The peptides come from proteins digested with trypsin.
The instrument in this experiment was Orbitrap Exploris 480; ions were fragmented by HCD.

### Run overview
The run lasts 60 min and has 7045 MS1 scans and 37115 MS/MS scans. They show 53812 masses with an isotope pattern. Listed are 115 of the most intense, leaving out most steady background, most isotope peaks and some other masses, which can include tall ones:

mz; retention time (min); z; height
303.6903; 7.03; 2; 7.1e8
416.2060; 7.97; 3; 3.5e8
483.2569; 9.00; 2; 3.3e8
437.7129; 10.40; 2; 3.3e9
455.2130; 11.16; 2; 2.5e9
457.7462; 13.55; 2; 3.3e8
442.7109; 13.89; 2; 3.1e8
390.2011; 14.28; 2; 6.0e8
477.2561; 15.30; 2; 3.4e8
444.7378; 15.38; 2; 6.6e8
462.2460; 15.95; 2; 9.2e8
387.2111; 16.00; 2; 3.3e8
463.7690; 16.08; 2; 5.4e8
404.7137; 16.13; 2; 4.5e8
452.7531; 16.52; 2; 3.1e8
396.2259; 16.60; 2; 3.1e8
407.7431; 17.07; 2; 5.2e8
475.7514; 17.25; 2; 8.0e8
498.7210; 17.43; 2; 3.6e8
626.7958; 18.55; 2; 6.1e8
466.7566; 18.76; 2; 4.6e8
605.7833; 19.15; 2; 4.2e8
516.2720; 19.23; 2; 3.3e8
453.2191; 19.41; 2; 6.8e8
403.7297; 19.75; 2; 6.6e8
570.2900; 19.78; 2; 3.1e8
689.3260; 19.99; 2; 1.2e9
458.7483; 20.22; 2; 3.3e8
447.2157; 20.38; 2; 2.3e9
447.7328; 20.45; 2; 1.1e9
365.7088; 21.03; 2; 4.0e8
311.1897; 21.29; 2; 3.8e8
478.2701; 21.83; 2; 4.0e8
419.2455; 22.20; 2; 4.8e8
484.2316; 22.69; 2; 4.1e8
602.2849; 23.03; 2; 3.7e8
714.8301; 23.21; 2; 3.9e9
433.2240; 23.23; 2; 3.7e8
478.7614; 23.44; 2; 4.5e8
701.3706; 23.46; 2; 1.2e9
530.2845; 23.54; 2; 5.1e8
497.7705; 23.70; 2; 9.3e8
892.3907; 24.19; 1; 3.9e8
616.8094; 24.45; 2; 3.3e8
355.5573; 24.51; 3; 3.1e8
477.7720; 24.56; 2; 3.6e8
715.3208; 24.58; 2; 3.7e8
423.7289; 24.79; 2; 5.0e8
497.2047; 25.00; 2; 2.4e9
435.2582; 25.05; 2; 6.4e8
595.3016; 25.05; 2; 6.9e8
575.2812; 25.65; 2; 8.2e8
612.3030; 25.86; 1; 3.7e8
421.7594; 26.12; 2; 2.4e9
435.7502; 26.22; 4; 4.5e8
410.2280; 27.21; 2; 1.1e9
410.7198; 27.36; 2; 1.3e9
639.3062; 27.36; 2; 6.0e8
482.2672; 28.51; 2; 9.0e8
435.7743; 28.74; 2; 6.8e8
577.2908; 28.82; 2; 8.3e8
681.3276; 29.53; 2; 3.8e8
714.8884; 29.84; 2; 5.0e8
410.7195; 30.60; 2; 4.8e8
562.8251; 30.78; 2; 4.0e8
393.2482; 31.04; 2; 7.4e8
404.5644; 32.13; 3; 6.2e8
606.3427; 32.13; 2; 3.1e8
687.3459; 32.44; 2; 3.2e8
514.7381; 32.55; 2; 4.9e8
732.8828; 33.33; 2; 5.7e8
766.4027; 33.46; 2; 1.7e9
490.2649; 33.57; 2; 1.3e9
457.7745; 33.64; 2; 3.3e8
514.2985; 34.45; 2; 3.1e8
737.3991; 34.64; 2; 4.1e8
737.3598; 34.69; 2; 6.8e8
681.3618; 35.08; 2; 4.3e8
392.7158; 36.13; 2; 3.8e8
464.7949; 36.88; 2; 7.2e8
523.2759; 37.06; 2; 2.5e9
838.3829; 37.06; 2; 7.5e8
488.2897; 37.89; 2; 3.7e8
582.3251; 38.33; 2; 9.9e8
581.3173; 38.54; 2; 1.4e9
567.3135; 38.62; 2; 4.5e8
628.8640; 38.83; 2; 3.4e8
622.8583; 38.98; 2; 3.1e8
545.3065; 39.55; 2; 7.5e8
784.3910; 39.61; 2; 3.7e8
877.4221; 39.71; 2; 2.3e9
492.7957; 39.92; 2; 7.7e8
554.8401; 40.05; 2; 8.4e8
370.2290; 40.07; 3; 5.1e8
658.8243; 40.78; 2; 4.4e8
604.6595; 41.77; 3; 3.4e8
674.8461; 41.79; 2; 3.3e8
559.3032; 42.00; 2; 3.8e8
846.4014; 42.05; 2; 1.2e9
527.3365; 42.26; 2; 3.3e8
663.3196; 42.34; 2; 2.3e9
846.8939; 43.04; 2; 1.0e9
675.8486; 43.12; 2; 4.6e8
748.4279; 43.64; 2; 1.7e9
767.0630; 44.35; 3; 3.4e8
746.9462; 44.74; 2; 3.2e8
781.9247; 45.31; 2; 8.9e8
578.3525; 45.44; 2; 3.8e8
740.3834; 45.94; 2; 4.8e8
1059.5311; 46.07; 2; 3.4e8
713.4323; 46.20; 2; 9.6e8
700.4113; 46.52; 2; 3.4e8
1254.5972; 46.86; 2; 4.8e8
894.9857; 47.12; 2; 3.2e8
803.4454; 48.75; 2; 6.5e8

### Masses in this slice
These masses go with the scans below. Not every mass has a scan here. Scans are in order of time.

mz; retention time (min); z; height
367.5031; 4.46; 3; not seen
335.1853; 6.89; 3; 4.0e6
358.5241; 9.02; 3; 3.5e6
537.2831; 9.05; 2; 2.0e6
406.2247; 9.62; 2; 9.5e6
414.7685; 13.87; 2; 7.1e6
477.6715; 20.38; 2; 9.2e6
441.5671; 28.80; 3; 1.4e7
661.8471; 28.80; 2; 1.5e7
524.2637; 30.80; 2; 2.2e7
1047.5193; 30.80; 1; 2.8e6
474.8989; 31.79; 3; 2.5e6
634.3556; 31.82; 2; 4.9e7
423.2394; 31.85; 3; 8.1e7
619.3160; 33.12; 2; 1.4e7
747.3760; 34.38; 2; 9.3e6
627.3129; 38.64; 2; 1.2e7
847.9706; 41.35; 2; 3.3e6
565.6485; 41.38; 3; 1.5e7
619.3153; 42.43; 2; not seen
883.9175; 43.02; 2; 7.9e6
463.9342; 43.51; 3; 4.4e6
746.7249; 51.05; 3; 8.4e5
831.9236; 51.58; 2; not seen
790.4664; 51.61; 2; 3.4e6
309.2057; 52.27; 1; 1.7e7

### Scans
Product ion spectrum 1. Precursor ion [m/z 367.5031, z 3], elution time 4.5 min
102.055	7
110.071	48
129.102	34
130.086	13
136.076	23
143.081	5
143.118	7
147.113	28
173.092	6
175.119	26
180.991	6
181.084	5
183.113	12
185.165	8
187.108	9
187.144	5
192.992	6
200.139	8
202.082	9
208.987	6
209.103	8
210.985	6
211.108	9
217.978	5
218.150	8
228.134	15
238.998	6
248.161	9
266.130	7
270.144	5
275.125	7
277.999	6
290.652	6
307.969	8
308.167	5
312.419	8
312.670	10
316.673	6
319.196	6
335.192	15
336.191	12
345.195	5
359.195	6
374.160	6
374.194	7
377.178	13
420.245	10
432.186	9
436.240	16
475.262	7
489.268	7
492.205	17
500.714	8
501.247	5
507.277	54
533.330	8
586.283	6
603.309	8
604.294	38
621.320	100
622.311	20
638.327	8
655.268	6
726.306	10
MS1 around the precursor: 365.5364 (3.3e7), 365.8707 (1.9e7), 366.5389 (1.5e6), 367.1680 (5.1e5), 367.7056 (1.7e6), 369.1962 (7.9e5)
Fragment ions: 175.119 y1 +R, 377.178 y3 +SD, 492.205 y4 +D, 655.268 y5 +Y, 726.306 y6 +A, 432.186 y7^2 +H, 500.714 y8^2 +H, 374.194 b3 +VHH, 110.071 Imm-H, 136.076 Imm-Y
Sequence: VHHAYDSDR at M+1
Probability: 0.98
Competing matches: nothing close

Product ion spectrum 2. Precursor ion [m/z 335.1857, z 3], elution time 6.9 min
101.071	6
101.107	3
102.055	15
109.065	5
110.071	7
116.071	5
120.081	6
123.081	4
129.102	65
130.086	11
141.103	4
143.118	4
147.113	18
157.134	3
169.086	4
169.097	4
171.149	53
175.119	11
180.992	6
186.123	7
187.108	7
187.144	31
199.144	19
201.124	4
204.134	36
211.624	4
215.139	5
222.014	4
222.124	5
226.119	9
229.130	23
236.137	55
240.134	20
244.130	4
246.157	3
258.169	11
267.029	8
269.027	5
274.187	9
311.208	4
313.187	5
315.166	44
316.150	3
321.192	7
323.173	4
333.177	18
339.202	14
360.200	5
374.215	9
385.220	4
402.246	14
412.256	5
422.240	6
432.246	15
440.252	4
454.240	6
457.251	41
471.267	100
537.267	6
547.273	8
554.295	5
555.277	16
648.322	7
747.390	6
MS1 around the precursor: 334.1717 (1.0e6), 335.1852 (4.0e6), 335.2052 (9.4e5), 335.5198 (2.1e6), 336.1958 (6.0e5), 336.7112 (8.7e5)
Fragment ions: 147.113 y1 +K, 204.134 y2 +G, 333.177 y3 +E, 432.246 y4 +V, 547.273 y5 +D, 648.322 y6 +T, 747.390 y7 +V, 129.102 y1-18, 130.086 y1-17, 186.123 y2-18, 187.108 y2-17, 315.166 y3-18, 316.150 y3-17, 240.134 b2-17, 120.081 b2-18^2, 339.202 b3-17, 440.252 b4-17, 554.295 b5-18, 555.277 b5-17, 101.071 a1, 101.107 Imm-K, 102.055 Imm-E
Sequence: QKVTDVEGK
Probability: 0.99
Competing matches: nothing close

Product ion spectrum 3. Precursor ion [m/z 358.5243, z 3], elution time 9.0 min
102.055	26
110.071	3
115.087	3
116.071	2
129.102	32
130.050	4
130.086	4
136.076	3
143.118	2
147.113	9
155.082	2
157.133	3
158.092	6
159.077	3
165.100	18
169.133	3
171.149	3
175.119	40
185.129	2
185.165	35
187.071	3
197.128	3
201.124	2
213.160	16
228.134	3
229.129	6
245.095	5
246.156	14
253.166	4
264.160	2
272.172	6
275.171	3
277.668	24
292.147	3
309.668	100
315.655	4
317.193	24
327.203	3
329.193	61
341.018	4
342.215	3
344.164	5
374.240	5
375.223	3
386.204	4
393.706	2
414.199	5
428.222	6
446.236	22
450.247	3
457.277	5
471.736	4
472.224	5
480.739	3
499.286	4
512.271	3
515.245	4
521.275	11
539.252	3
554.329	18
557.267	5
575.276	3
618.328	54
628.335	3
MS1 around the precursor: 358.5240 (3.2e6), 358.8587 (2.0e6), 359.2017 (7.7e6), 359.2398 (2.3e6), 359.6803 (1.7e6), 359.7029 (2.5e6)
Fragment ions: 175.119 y1 +R, 246.156 y2 +A, 317.193 y3 +A, 446.236 y4 +E, 575.276 y5 +E, 480.739 y9^2, 499.286 b5, 628.335 b6 +E, 158.092 y1-17, 229.129 y2-17, 428.222 y4-18, 557.267 y5-18, 471.736 y9-18^2, 472.224 y9-17^2, 386.204 internal-KADA, 102.055 Imm-E
Sequence: IKADAEEAAR
Probability: 0.99
Competing matches: nothing close

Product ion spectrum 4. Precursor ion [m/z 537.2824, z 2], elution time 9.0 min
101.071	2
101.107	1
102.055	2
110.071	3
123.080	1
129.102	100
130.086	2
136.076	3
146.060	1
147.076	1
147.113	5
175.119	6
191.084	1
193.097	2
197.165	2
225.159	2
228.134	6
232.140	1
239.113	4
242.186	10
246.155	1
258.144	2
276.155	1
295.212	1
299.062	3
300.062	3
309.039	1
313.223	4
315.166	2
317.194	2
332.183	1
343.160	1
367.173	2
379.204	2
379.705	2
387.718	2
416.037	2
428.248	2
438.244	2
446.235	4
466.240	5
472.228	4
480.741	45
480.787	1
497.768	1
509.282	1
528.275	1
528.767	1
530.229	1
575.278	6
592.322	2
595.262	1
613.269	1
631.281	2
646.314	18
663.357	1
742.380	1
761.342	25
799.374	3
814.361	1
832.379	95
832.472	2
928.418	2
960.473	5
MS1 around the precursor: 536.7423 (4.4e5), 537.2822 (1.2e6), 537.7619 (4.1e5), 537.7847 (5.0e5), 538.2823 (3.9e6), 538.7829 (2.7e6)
Same neutral mass as scan 3, in a different charge state and at about the same time. The peaks in common include scan 3's y1, y2, y3, y4, y5 and y9^2.
Fragment ions: 175.119 y1 +R, 246.155 y2 +A, 317.194 y3 +A, 446.235 y4 +E, 575.278 y5 +E, 646.314 y6 +A, 761.342 y7 +D, 832.379 y8 +A, 960.473 y9 +K, 480.741 y9^2, 242.186 b2 +IK, 313.223 b3 +A, 428.248 b4 +D, 814.361 y8-18, 472.228 y9-17^2, 225.159 b2-17, 295.212 b3-18, 528.275 p-18^2, 528.767 p-17^2, 315.166 internal-KAD, 101.107 Imm-K, 102.055 Imm-E
Sequence: IKADAEEAAR
Probability: 0.99
Competing matches: nothing close

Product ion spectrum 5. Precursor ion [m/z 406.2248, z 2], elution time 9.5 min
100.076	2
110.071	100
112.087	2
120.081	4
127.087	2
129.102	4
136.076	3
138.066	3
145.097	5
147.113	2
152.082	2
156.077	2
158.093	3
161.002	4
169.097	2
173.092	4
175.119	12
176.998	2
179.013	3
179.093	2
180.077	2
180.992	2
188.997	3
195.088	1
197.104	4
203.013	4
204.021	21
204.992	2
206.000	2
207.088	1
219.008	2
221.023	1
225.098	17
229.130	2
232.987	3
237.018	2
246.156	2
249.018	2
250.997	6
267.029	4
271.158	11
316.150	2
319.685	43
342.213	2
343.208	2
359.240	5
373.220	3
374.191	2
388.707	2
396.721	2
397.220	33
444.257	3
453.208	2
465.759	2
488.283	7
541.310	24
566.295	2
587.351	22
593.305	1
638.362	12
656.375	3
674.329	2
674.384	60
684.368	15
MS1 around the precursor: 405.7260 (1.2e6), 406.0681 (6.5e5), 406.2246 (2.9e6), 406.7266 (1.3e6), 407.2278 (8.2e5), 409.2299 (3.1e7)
Fragment ions: 175.119 y1 +R, 246.156 y2 +A, 359.240 y3 +L, 587.351 y5 +LD, 674.384 y6 +S, 225.098 b2 +HS, 453.208 b4 +LD, 566.295 b5 +L, 158.093 y1-17, 229.130 y2-17, 342.213 y3-17, 656.375 y6-18, 207.088 b2-18, 197.104 a2, 397.220 p-18^2, 316.150 internal-SLD, 110.071 Imm-H, 112.087 Imm-R-17
Sequence: HSLDLAR
Probability: 0.95
Competing matches: nothing close

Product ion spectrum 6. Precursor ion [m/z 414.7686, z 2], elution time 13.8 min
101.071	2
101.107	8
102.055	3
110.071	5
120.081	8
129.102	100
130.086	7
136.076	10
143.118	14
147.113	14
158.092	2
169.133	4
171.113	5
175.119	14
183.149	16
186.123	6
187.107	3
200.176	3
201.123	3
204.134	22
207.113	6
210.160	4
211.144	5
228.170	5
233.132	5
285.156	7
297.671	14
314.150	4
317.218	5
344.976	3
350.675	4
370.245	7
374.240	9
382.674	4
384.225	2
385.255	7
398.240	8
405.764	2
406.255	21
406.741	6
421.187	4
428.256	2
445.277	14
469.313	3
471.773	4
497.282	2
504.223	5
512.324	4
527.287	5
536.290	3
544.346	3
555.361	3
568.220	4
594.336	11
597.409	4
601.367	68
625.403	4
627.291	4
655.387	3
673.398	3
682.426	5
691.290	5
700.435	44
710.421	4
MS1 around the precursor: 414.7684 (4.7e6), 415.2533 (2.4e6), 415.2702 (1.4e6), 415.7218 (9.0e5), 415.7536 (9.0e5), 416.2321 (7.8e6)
Fragment ions: 147.113 y1 +K, 204.134 y2 +G, 317.218 y3 +I, 374.240 y4 +G, 445.277 y5 +A, 544.346 y6 +V, 601.367 y7 +G, 700.435 y8 +V, 228.170 b2 +KV, 512.324 b6, 625.403 b7 +I, 682.426 b8 +G, 129.102 y1-18, 130.086 y1-17, 186.123 y2-18, 187.107 y2-17, 210.160 b2-18, 211.144 b2-17, 101.107 a1, 200.176 a2, 597.409 a7, 405.764 p-18^2, 406.255 p-17^2, 143.118 internal-VA-28, 171.113 internal-VA, 285.156 internal-GVAG
Sequence: KVGVAGIGK
Probability: 0.99
Competing matches: nothing close

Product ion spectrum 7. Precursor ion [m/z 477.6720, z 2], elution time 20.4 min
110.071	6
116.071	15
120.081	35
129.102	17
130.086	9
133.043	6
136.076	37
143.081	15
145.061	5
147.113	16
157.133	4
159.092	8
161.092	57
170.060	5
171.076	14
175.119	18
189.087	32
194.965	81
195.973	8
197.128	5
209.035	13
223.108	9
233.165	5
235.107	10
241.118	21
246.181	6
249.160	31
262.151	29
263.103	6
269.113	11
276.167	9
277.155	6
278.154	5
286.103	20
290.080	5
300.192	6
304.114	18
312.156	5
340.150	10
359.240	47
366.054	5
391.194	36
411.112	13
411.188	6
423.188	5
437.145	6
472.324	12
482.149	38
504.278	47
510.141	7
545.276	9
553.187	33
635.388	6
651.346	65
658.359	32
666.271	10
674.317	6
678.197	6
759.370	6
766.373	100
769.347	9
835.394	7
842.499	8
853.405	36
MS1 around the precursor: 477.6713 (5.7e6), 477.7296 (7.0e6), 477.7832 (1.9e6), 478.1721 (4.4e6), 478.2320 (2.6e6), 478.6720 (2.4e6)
Fragment ions: none made
Sequence: no peptide assigned

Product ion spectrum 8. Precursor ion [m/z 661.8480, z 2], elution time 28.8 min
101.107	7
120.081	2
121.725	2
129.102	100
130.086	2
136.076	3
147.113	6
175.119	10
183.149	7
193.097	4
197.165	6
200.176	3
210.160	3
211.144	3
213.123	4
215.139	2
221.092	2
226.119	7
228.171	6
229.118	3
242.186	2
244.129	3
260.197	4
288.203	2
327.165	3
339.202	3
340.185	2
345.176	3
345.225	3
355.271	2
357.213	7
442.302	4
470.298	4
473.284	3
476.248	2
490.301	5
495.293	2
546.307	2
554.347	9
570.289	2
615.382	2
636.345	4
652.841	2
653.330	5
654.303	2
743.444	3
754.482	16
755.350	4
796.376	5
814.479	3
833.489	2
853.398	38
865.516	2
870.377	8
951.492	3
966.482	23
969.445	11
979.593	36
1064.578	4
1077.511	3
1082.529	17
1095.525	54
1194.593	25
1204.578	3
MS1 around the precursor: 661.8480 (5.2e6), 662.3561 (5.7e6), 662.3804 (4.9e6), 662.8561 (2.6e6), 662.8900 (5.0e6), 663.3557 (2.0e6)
Fragment ions: 175.119 y1 +R, 288.203 y2 +L, 345.225 y3 +G, 473.284 y4 +Q, 636.345 y5 +Y, 796.376 y6 +C[Carbamidomethyl], 853.398 y7 +G, 966.482 y8 +I, 1095.525 y9 +E, 1194.593 y10 +V, 228.171 b2 +KV, 357.213 b3 +E, 470.298 b4 +I, 1077.511 y9-18, 210.160 b2-18, 211.144 b2-17, 339.202 b3-18, 340.185 b3-17, 101.107 a1, 200.176 a2, 442.302 a4, 652.841 p-18^2, 653.330 p-17^2, 229.118 internal-VE, 136.076 Imm-Y
Sequence: KVEIGC[Carbamidomethyl]YQGLR
Probability: 0.99
Competing matches: nothing close

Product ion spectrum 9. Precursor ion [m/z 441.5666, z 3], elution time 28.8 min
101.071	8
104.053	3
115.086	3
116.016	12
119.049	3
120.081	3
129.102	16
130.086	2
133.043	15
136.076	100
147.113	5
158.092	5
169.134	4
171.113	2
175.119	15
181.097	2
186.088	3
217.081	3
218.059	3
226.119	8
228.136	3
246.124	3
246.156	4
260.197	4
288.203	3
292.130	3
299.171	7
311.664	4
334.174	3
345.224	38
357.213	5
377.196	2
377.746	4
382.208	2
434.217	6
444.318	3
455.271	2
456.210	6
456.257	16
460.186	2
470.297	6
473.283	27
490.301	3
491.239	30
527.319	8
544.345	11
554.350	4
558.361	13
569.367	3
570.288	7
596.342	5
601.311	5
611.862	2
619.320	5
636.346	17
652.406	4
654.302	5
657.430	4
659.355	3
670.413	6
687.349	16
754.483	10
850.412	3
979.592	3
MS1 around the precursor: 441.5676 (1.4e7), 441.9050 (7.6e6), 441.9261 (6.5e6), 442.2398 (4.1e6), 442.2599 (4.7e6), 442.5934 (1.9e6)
Same neutral mass as scan 8, in a different charge state and at about the same time. Recurring here: that scan's b3, b4, y1, y2, y3, y4 and y5.
Fragment ions: 175.119 y1 +R, 288.203 y2 +L, 345.224 y3 +G, 473.283 y4 +Q, 636.346 y5 +Y, 357.213 b3 +KVE, 470.297 b4 +I, 527.319 b5 +G, 687.349 b6 +C[Carbamidomethyl], 850.412 b7 +Y, 158.092 y1-17, 455.271 y4-18, 456.257 y4-17, 619.320 y5-17, 659.355 a6, 171.113 internal-IG, 186.088 internal-QG, 218.059 internal-GC[Carbamidomethyl], 292.130 internal-YQ, 299.171 internal-QGL, 460.186 internal-EIGC[Carbamidomethyl], 101.071 Imm-Q, 133.043 Imm-C(cam), 136.076 Imm-Y
Sequence: KVEIGC[Carbamidomethyl]YQGLR
Probability: 0.99
Competing matches: nothing close
Further peaks fit a co-eluting peptide: TDKPQPVNALLK, charge 3, m/z 441.93; its peaks: 147.113 y1, 217.081 b2, 260.197 y2, 444.318 y4, 558.361 y5, 570.288 b5, 657.430 y6, 754.483 y7, 979.592 y9

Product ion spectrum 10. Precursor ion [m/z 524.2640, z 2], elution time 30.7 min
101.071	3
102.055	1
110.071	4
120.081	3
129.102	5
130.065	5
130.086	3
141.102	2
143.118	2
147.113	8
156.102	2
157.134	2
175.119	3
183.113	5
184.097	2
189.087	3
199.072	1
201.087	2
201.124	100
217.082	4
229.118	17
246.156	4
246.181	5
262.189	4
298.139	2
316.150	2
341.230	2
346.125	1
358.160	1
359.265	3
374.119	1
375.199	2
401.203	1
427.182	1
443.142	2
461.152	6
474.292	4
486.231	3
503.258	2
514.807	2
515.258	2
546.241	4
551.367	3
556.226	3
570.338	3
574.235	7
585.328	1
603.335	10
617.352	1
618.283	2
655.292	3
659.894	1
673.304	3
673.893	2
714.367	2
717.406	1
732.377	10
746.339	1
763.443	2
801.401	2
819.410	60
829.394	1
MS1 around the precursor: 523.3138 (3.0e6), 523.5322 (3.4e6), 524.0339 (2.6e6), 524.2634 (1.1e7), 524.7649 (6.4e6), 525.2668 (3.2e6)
Fragment ions: 147.113 y1 +K, 246.181 y2 +V, 359.265 y3 +L, 474.292 y4 +D, 603.335 y5 +E, 732.377 y6 +E, 819.410 y7 +S, 229.118 b2 +DL, 316.150 b3 +S, 574.235 b5 +EE, 129.102 y1-18, 130.086 y1-17, 585.328 y5-18, 714.367 y6-18, 801.401 y7-18, 401.203 y7-18^2, 298.139 b3-18, 427.182 b4-18, 556.226 b5-18, 201.124 a2, 546.241 a5, 515.258 p-18^2, 189.087 internal-SE-28, 199.072 internal-SE-18, 217.082 internal-SE, 346.125 internal-SEE, 358.160 internal-EDL, 374.119 internal-EED, 461.152 internal-SEED, 102.055 Imm-E
Sequence: DLSEEDLVK
Probability: 0.99
Competing matches: nothing close
Further peaks fit a co-eluting peptide: ALRPLPDKFHGLQDQEAR, charge 4, m/z 523.53; its peaks: 175.119 y1, 246.156 y2, 341.230 b3, 375.199 y3, 503.258 y4, 551.367 b5, 618.283 y5, 746.339 y6, 763.443 b7

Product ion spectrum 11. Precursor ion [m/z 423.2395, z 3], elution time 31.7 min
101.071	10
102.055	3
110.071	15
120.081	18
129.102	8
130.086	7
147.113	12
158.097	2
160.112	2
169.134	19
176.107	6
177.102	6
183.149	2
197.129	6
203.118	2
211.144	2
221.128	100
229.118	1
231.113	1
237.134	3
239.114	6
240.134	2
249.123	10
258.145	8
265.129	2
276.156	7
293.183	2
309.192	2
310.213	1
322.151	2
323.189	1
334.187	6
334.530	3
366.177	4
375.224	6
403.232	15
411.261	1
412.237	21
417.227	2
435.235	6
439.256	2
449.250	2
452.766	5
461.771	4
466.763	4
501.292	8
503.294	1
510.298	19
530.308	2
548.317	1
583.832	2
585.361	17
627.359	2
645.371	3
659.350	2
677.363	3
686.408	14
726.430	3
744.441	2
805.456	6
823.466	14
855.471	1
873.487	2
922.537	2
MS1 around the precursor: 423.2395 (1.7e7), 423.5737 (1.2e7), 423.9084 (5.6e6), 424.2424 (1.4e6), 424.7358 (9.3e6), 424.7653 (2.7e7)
Fragment ions: 147.113 y1 +K, 276.156 y2 +E, 375.224 y3 +V, 585.361 y5 +PI, 293.183 y5^2, 686.408 y6 +T, 823.466 y7 +H, 412.237 y7^2, 922.537 y8 +V, 461.771 y8^2, 510.298 y9^2 +P, 583.832 y10^2 +F, 249.123 b2 +TF, 129.102 y1-18, 130.086 y1-17, 258.145 y2-18, 805.456 y7-18, 403.232 y7-18^2, 452.766 y8-18^2, 501.292 y9-18^2, 231.113 b2-18, 221.128 a2, 169.134 internal-PV-28, 183.149 internal-PI-28, 197.129 internal-PV, 211.144 internal-PI, 229.118 internal-VE, 237.134 internal-VH, 239.114 internal-HT, 310.213 internal-PIV, 334.187 internal-PVH, 411.261 internal-TPIV, 435.235 internal-PVHT, 439.256 internal-PIVE, 449.250 internal-HTPI, 645.371 internal-PVHTPI, 102.055 Imm-E, 110.071 Imm-H, 120.081 Imm-F
Sequence: TFPVHTPIVEK
Probability: 0.99
Competing matches: nothing close

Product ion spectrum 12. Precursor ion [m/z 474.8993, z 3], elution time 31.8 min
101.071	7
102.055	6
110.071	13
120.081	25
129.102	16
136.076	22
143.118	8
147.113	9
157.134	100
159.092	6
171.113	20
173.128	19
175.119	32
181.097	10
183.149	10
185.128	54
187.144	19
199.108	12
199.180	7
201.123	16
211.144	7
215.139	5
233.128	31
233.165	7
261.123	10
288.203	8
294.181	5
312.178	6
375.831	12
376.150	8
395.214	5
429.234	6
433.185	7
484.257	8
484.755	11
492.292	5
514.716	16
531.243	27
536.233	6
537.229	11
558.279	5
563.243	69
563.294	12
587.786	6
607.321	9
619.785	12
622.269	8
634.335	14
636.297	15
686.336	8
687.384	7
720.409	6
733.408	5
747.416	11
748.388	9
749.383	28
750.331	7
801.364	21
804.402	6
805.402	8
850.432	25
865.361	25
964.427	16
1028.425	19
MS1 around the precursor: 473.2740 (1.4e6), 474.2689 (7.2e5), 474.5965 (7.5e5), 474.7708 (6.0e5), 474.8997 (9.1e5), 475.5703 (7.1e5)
Fragment ions: 175.119 y1 +R, 312.178 y2 +H, 750.331 y5 +QYM[Oxidation], 865.361 y6 +D, 433.185 y6^2, 1028.425 y7 +Y, 514.716 y7^2, 563.243 y8^2 +P, 375.831 y8^3, 619.785 y9^2 +L, 185.128 b2 +AI, 395.214 y3-64, 558.279 y4-64, 686.336 y5-64, 801.364 y6-64, 964.427 y7-64, 531.243 y8-64^2, 587.786 y9-64^2, 157.134 a2, 183.149 internal-LP-28, 211.144 internal-LP, 233.128 internal-PY-28, 261.123 internal-PY, 376.150 internal-PYD, 101.071 Imm-Q, 110.071 Imm-H, 136.076 Imm-Y
Sequence: AILPYDQYM[Oxidation]HR
Probability: 0.99
Competing matches: nothing close

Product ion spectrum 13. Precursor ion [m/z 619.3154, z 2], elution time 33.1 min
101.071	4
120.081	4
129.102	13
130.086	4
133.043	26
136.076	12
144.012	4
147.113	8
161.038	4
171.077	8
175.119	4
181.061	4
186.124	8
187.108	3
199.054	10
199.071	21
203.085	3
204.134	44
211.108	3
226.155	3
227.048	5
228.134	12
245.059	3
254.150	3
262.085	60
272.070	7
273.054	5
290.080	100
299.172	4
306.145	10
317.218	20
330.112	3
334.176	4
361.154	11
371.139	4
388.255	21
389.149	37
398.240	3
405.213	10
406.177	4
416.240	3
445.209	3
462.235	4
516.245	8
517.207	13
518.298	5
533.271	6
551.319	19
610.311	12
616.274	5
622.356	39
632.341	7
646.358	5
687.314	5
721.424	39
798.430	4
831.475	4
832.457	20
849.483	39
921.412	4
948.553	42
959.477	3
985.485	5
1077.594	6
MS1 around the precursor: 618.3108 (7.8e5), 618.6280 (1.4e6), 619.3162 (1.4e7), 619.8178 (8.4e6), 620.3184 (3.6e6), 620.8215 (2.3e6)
Fragment ions: 147.113 y1 +K, 204.134 y2 +G, 317.218 y3 +I, 388.255 y4 +A, 551.319 y5 +Y, 622.356 y6 +A, 721.424 y7 +V, 849.483 y8 +Q, 948.553 y9 +V, 1077.594 y10 +E, 290.080 b2 +C[Carbamidomethyl]E, 389.149 b3 +V, 517.207 b4 +Q, 616.274 b5 +V, 687.314 b6 +A, 921.412 b8 +YA, 129.102 y1-18, 130.086 y1-17, 186.124 y2-18, 187.108 y2-17, 832.457 y8-17, 272.070 b2-18, 371.139 b3-18, 133.043 a1, 262.085 a2, 361.154 a3, 610.311 p-18^2, 228.134 internal-VQ, 299.172 internal-QVA, 306.145 internal-AYA, 334.176 internal-VAY, 398.240 internal-VQVA, 405.213 internal-VAYA, 462.235 internal-QVAY, 101.071 Imm-Q, 136.076 Imm-Y
Sequence: C[Carbamidomethyl]EVQVAYAIGK
Probability: 0.99
Competing matches: nothing close

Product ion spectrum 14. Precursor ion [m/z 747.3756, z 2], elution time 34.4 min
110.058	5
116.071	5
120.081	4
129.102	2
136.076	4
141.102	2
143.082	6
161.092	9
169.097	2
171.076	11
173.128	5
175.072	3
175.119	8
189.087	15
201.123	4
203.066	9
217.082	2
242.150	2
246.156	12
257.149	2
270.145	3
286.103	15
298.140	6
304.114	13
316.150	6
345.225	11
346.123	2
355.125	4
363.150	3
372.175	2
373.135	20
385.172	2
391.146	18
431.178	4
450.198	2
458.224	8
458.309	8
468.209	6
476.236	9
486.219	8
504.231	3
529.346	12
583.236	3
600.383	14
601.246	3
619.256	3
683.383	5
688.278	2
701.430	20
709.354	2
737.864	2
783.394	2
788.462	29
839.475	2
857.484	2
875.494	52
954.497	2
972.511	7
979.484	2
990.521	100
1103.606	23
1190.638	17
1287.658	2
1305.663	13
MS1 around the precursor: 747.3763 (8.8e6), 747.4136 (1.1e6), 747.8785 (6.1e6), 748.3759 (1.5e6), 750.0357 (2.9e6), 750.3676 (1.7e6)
Fragment ions: 175.119 y1 +R, 246.156 y2 +A, 345.225 y3 +V, 458.309 y4 +L, 529.346 y5 +A, 600.383 y6 +A, 701.430 y7 +T, 788.462 y8 +S, 875.494 y9 +S, 990.521 y10 +D, 1103.606 y11 +L, 1190.638 y12 +S, 1305.663 y13 +D, 189.087 b2 +ST, 304.114 b3 +D, 391.146 b4 +S, 504.231 b5 +L, 619.256 b6 +D, 857.484 y9-18, 972.511 y10-18, 1287.658 y13-18, 171.076 b2-18, 286.103 b3-18, 373.135 b4-18, 486.219 b5-18, 601.246 b6-18, 688.278 b7-18, 161.092 a2, 363.150 a4, 476.236 a5, 143.082 internal-AA, 173.128 internal-SL-28, 175.072 internal-SS, 201.123 internal-SL, 203.066 internal-DS, 217.082 internal-TD, 298.140 internal-DSL-18, 316.150 internal-DSL, 431.178 internal-DSLD
Sequence: STDSLDSSTAALVAR
Probability: 0.99
Competing matches: nothing close

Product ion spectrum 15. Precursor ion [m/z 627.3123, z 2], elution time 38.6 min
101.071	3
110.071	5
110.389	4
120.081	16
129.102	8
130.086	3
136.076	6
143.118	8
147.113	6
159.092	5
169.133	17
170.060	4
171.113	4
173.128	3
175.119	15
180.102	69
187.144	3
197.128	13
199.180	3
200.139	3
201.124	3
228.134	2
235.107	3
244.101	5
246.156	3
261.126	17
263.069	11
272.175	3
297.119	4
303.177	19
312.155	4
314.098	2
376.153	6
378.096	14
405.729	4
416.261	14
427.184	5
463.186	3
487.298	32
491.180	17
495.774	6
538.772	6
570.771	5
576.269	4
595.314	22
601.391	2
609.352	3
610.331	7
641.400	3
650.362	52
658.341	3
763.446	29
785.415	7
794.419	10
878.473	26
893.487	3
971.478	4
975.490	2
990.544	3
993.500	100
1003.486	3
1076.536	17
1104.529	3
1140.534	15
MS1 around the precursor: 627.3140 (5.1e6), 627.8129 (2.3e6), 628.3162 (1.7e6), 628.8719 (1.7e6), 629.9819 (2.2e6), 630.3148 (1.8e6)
Fragment ions: 175.119 y1 +R, 246.156 y2 +A, 303.177 y3 +G, 416.261 y4 +L, 487.298 y5 +A, 650.362 y6 +Y, 763.446 y7 +L, 878.473 y8 +D, 993.500 y9 +D, 1140.534 y10 +M[Oxidation], 570.771 y10^2, 261.126 b2 +IM[Oxidation], 376.153 b3 +D, 491.180 b4 +D, 975.490 y9-18, 1076.536 y10-64, 538.772 y10-64^2, 197.128 b2-64, 312.155 b3-64, 427.184 b4-64, 463.186 a4, 595.314 p-64^2, 143.118 internal-LG-28, 171.113 internal-LG, 235.107 internal-YA, 263.069 internal-M[Oxidation]D, 378.096 internal-M[Oxidation]DD, 136.076 Imm-Y
Sequence: IM[Oxidation]DDLYALGAR
Probability: 0.99
Competing matches: nothing close

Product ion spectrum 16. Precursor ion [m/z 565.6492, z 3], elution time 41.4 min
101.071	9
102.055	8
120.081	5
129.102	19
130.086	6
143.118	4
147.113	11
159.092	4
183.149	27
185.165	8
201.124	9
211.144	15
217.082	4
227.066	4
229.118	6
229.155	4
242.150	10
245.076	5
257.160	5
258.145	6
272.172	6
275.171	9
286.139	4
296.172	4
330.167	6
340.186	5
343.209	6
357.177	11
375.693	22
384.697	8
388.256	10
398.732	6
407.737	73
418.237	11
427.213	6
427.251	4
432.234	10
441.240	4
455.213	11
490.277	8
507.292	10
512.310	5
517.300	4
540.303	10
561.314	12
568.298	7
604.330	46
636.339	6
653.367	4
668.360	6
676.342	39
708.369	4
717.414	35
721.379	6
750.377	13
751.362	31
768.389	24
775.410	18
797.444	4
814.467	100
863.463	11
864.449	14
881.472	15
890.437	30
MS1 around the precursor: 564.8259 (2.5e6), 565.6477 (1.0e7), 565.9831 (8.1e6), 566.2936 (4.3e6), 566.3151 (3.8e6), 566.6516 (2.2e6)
Fragment ions: 147.113 y1 +K, 275.171 y2 +Q, 388.256 y3 +L, 517.300 y4 +E, 604.330 y5 +S, 717.414 y6 +L, 814.467 y7 +P, 407.737 y7^2, 653.367 b6, 768.389 b7 +D, 384.697 b7^2, 881.472 b8 +L, 441.240 b8^2, 129.102 y1-18, 130.086 y1-17, 257.160 y2-18, 258.145 y2-17, 797.444 y7-17, 398.732 y7-18^2, 296.172 b3-18, 507.292 b5-17, 636.339 b6-17, 750.377 b7-18, 751.362 b7-17, 375.693 b7-18^2, 863.463 b8-18, 864.449 b8-17, 432.234 b8-18^2, 101.071 a1, 183.149 internal-PL-28, 201.124 internal-LS, 211.144 internal-PL, 217.082 internal-SE, 227.066 internal-ED-18, 229.118 internal-DL, 242.150 internal-LQ, 245.076 internal-ED, 330.167 internal-LSE, 340.186 internal-PLE, 455.213 internal-PLED, 540.303 internal-PLSEL, 568.298 internal-PLEDL, 668.360 internal-PLSELQ, 102.055 Imm-E
Sequence: QGKPLEDLPLSELQK
Probability: 0.99
Competing matches: nothing close

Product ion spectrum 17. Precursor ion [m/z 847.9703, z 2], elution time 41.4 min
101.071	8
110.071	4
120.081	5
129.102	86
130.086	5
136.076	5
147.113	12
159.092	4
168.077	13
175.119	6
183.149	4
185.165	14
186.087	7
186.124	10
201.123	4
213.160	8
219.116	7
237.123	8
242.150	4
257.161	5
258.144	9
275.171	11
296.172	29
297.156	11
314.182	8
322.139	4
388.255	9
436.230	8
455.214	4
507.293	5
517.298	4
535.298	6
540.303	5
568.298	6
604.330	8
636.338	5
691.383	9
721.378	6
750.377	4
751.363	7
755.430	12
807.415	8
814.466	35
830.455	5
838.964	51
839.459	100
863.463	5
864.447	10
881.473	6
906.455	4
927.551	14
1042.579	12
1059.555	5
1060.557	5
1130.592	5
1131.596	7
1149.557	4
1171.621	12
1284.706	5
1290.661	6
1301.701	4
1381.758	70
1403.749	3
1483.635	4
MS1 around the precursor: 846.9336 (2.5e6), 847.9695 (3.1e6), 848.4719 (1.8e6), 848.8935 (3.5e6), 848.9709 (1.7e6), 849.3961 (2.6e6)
The same neutral mass as scan 16, at another charge and at about the same time. Shared peaks include scan 16's b8, y1, y2, y3, y4, y5 and y7.
Fragment ions: 147.113 y1 +K, 275.171 y2 +Q, 388.255 y3 +L, 517.298 y4 +E, 604.330 y5 +S, 814.466 y7 +PL, 927.551 y8 +L, 1042.579 y9 +D, 1171.621 y10 +E, 1284.706 y11 +L, 1381.758 y12 +P, 691.383 y12^2, 755.430 y13^2 +K, 186.087 b2 +QG, 314.182 b3 +K, 881.473 b8, 129.102 y1-18, 130.086 y1-17, 257.161 y2-18, 258.144 y2-17, 168.077 b2-18, 296.172 b3-18, 297.156 b3-17, 507.293 b5-17, 636.338 b6-17, 750.377 b7-18, 751.363 b7-17, 863.463 b8-18, 864.447 b8-17, 1290.661 b12-17, 1403.749 b13-17, 101.071 a1, 838.964 p-18^2, 839.459 p-17^2, 186.124 internal-GK, 201.123 internal-LS, 242.150 internal-LQ, 455.214 internal-PLED, 540.303 internal-PLSEL, 568.298 internal-PLEDL
Sequence: QGKPLEDLPLSELQK
Probability: 0.99
Competing matches: nothing close

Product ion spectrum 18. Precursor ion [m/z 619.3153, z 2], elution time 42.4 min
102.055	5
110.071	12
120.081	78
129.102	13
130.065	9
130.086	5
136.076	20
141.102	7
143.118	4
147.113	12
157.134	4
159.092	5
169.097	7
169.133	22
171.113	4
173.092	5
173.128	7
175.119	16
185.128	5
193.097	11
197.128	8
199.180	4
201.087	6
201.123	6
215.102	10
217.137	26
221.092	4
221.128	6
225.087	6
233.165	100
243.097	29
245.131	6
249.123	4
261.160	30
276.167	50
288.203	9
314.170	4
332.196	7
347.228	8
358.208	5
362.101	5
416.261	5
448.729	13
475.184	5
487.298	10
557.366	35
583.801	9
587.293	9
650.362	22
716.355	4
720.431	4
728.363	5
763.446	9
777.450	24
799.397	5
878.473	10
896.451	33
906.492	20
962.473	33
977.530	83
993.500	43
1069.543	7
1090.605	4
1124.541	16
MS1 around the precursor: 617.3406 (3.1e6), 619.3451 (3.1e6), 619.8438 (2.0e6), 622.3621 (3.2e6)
Against scan 15, this peptide measures about 15.99 Da lighter. The peaks in common include that scan's y1, y4, y5, y6, y7, y8 and y9. Shifted by that mass: that scan's b2 to 245.131, b4 to 475.184, y10 to 1124.541.
Fragment ions: 175.119 y1 +R, 416.261 y4 +LGA, 487.298 y5 +A, 650.362 y6 +Y, 763.446 y7 +L, 878.473 y8 +D, 993.500 y9 +D, 1124.541 y10 +M, 245.131 b2 +IM, 475.184 b4 +DD, 217.137 a2, 136.076 Imm-Y
Sequence: IMDDLYALGAR
Probability: 0.99
Competing matches: nothing close

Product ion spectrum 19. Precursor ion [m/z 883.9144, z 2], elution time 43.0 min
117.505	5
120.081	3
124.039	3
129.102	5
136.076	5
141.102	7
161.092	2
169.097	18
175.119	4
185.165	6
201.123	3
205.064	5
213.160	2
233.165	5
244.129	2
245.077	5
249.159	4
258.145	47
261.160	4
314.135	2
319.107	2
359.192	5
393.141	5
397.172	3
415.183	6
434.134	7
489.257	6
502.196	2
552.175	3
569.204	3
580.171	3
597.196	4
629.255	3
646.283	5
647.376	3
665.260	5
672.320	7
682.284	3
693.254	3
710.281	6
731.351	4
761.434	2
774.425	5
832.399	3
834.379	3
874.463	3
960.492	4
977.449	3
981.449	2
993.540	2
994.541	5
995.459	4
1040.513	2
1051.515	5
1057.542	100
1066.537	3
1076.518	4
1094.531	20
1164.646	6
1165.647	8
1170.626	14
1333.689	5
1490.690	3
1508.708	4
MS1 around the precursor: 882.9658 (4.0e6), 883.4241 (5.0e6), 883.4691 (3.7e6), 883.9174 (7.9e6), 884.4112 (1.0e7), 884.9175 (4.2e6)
Fragment ions: 175.119 y1 +R, 489.257 y3 +WQ, 774.425 y6 +TAI, 960.492 y8 +GE, 1057.542 y9 +P, 1170.626 y10 +L, 1333.689 y11 +Y, 205.064 b2 +GM[Oxidation], 319.107 b3 +N, 434.134 b4 +D, 597.196 b5 +Y, 710.281 b6 +L, 1040.513 y9-17, 580.171 b5-17, 646.283 b6-64, 693.254 b6-17, 569.204 a5, 682.284 a6, 393.141 internal-NDY, 136.076 Imm-Y
Sequence: GM[Oxidation]NDYLPGETAIWQR
Probability: 0.99
Competing matches: nothing close

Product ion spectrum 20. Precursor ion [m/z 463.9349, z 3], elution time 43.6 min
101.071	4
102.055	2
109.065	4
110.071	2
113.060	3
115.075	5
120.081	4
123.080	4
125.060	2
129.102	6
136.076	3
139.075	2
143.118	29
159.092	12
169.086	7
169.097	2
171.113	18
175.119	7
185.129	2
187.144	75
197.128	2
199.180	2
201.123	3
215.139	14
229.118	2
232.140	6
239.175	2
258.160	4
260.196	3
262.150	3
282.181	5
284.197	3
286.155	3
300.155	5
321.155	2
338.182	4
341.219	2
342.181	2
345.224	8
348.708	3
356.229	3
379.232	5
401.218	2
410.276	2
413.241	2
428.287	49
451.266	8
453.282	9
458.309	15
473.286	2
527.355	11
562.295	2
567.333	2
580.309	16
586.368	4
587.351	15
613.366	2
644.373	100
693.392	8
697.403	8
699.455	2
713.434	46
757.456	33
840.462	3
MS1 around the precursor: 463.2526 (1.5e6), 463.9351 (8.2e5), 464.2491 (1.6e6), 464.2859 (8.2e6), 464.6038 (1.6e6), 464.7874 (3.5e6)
Fragment ions: 175.119 y1 +R, 338.182 y2 +Y, 451.266 y3 +I, 580.309 y4 +E, 693.392 y5 +I, 840.462 y6 +F, 356.229 b3 +NKL, 453.282 b4 +P, 697.403 b6 +PF, 321.155 y2-17, 562.295 y4-18, 102.055 Imm-E, 120.081 Imm-F, 136.076 Imm-Y
Sequence: NKLPPFIEIYR
Probability: 0.90
Competing matches: nothing close
Further peaks fit a co-eluting peptide: TLWVPALK, charge 2, m/z 464.29; its peaks: 215.139 b2, 260.196 y2, 401.218 b3, 428.287 y4, 527.355 y5, 713.434 y6

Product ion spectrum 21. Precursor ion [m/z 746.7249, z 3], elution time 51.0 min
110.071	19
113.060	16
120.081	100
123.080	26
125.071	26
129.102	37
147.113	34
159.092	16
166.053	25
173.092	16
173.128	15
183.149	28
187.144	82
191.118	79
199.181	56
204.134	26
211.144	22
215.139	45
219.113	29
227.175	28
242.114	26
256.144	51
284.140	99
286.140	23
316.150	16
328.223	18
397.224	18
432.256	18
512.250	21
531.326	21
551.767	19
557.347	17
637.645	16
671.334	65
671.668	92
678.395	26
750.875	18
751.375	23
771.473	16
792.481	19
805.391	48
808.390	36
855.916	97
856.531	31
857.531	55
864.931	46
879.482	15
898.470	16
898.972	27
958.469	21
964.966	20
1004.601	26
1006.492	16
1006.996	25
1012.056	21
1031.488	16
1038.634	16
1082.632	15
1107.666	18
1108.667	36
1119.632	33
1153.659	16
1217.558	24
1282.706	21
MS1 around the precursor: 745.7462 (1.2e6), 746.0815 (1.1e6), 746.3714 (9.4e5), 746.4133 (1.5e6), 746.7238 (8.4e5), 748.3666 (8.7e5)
Fragment ions: none made
Sequence: unknown

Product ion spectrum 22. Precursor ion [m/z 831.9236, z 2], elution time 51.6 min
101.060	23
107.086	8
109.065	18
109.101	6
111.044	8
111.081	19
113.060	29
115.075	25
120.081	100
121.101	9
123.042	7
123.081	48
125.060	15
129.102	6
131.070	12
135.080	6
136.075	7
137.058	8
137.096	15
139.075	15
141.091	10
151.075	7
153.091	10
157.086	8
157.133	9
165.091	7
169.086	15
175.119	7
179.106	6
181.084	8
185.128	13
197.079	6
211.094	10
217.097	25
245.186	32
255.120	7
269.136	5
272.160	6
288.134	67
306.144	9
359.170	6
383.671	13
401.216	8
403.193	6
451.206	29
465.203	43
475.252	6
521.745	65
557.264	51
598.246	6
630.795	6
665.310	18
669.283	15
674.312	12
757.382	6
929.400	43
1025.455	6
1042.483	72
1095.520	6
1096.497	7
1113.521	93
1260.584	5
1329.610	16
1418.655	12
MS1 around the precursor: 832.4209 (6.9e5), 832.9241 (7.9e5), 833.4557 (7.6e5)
Fragment ions: 245.186 y2 +LL, 669.283 b7, 929.400 b9 +PY, 1042.483 b10 +L, 1113.521 b11 +A, 1260.584 b12 +F, 1418.655 b14 +SA, 1025.455 b10-17, 1096.497 b11-17, 1329.610 b13-18, 272.160 internal-SAL, 288.134 internal-AFS-18, 306.144 internal-AFS, 598.246 internal-PDPSSN, 120.081 Imm-F, 136.075 Imm-Y
Sequence: APDPSSNPYLAFSALL
Probability: 0.85
Competing matches: another sequence or form, 0.15

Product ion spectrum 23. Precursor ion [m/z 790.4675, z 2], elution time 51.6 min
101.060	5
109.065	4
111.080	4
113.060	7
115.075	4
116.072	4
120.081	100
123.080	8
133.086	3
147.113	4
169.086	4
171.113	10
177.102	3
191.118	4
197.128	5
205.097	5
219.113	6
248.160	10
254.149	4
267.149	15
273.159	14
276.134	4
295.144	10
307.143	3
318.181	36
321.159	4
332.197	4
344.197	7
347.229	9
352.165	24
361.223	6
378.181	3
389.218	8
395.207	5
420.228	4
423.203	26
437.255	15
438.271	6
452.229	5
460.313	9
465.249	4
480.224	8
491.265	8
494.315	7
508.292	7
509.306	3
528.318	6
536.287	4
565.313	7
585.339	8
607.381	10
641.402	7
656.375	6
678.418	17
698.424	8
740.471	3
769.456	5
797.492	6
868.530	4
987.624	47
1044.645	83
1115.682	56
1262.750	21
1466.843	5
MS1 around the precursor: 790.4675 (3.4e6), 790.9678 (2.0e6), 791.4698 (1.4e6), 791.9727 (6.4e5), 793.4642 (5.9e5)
Fragment ions: 147.113 y1 +K, 248.160 y2 +T, 347.229 y3 +V, 460.313 y4 +I, 607.381 y5 +F, 678.418 y6 +A, 987.624 y9 +PVI, 494.315 y9^2, 1044.645 y10 +G, 1115.682 y11 +A, 1262.750 y12 +F, 1466.843 y14 +GF, 171.113 b2 +IG, 318.181 b3 +F, 465.249 b4 +F, 536.287 b5 +A, 437.255 a4, 508.292 a5, 177.102 internal-GF-28, 191.118 internal-FA-28, 197.128 internal-PV, 205.097 internal-GF, 219.113 internal-FA, 254.149 internal-GPV, 267.149 internal-FF-28, 276.134 internal-FAG, 295.144 internal-FF, 332.197 internal-IAF, 352.165 internal-GFF, 423.203 internal-GFFA, 528.318 internal-PVIAF, 641.402 internal-PVIAFI, 120.081 Imm-F
Sequence: IGFFAGPVIAFIVTK
Probability: 0.99
Competing matches: nothing close

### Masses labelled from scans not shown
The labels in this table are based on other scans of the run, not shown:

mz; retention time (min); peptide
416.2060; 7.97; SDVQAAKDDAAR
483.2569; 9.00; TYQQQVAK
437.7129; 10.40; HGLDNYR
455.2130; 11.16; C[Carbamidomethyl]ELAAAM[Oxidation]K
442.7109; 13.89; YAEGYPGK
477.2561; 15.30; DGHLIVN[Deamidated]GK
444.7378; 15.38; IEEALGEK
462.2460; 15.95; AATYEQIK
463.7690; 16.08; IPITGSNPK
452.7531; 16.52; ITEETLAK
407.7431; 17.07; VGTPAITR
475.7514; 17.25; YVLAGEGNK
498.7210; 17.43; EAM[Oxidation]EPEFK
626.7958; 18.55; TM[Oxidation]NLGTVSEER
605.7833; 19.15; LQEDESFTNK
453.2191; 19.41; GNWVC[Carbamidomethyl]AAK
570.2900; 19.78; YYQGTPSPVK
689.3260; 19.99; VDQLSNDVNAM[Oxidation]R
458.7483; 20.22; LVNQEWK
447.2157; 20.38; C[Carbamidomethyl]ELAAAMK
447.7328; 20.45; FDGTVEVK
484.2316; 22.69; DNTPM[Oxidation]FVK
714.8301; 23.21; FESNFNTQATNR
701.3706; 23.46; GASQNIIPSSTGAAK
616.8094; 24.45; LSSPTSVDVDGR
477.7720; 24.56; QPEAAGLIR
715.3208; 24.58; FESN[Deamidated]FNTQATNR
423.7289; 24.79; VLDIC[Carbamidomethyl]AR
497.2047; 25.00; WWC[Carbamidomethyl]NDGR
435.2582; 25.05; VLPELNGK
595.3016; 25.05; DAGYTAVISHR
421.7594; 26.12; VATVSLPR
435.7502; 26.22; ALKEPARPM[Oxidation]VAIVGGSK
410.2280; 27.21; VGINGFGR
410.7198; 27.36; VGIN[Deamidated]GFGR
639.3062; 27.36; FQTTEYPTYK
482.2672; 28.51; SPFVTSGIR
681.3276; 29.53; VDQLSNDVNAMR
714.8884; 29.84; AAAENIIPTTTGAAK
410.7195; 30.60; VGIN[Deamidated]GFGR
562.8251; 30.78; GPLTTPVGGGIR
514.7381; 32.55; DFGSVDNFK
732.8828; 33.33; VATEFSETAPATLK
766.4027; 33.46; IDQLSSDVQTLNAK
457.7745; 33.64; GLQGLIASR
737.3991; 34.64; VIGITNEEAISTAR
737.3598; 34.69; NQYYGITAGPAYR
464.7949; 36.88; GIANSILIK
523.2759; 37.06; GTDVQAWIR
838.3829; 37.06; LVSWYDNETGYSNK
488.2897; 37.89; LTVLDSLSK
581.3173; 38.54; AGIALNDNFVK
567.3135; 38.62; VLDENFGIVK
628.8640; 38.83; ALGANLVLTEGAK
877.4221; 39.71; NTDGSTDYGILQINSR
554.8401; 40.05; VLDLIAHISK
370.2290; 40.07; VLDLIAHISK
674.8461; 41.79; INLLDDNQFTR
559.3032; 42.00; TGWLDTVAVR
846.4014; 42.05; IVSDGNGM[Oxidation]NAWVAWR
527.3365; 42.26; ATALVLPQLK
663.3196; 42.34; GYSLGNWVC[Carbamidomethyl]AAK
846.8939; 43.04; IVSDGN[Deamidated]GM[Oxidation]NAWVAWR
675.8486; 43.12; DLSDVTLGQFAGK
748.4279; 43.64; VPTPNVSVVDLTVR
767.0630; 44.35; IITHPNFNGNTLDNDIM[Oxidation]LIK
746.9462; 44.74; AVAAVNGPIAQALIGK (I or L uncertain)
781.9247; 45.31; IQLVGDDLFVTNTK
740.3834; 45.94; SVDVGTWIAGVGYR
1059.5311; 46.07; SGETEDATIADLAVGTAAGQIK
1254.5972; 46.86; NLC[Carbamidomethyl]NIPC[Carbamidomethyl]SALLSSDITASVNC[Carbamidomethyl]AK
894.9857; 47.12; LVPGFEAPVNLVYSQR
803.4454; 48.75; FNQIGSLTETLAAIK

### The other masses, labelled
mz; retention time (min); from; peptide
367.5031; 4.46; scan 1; VHHAYDSDR at M+1
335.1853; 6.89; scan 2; QKVTDVEGK
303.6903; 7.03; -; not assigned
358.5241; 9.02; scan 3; IKADAEEAAR
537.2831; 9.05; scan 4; IKADAEEAAR
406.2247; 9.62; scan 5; HSLDLAR
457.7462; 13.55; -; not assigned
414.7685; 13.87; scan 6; KVGVAGIGK
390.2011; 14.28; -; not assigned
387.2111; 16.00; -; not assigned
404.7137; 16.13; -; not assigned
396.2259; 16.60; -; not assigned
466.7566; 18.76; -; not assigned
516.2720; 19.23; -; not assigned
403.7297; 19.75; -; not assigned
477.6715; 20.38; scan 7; not assigned
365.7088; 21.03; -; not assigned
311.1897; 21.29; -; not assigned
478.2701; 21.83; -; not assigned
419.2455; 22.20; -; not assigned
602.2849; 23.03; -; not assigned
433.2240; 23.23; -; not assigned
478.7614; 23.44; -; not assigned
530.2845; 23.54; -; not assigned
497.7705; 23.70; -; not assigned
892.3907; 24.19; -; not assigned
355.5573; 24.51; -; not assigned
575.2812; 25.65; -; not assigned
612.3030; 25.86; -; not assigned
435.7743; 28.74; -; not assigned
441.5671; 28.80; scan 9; KVEIGC[Carbamidomethyl]YQGLR
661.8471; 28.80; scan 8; KVEIGC[Carbamidomethyl]YQGLR
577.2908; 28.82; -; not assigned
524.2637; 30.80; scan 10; DLSEEDLVK
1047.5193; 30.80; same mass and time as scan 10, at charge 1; DLSEEDLVK
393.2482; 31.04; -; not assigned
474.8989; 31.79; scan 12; AILPYDQYM[Oxidation]HR
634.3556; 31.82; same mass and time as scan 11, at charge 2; TFPVHTPIVEK
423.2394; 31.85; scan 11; TFPVHTPIVEK
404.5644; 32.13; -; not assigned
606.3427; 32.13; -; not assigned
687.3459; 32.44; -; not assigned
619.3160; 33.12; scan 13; C[Carbamidomethyl]EVQVAYAIGK
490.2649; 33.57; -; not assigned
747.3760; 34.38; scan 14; STDSLDSSTAALVAR
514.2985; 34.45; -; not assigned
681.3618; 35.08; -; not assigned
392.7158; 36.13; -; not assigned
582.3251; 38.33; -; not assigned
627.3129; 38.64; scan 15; IM[Oxidation]DDLYALGAR
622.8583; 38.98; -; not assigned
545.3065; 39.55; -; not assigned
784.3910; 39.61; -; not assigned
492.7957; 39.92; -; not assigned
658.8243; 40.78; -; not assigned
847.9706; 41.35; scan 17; QGKPLEDLPLSELQK
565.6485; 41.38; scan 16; QGKPLEDLPLSELQK
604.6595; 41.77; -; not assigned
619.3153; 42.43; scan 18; IMDDLYALGAR
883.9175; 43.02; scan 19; GM[Oxidation]NDYLPGETAIWQR
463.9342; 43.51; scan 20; NKLPPFIEIYR
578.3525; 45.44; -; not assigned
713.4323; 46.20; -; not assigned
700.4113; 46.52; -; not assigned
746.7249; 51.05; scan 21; not assigned
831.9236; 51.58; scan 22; APDPSSNPYLAFSALL
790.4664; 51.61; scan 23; IGFFAGPVIAFIVTK
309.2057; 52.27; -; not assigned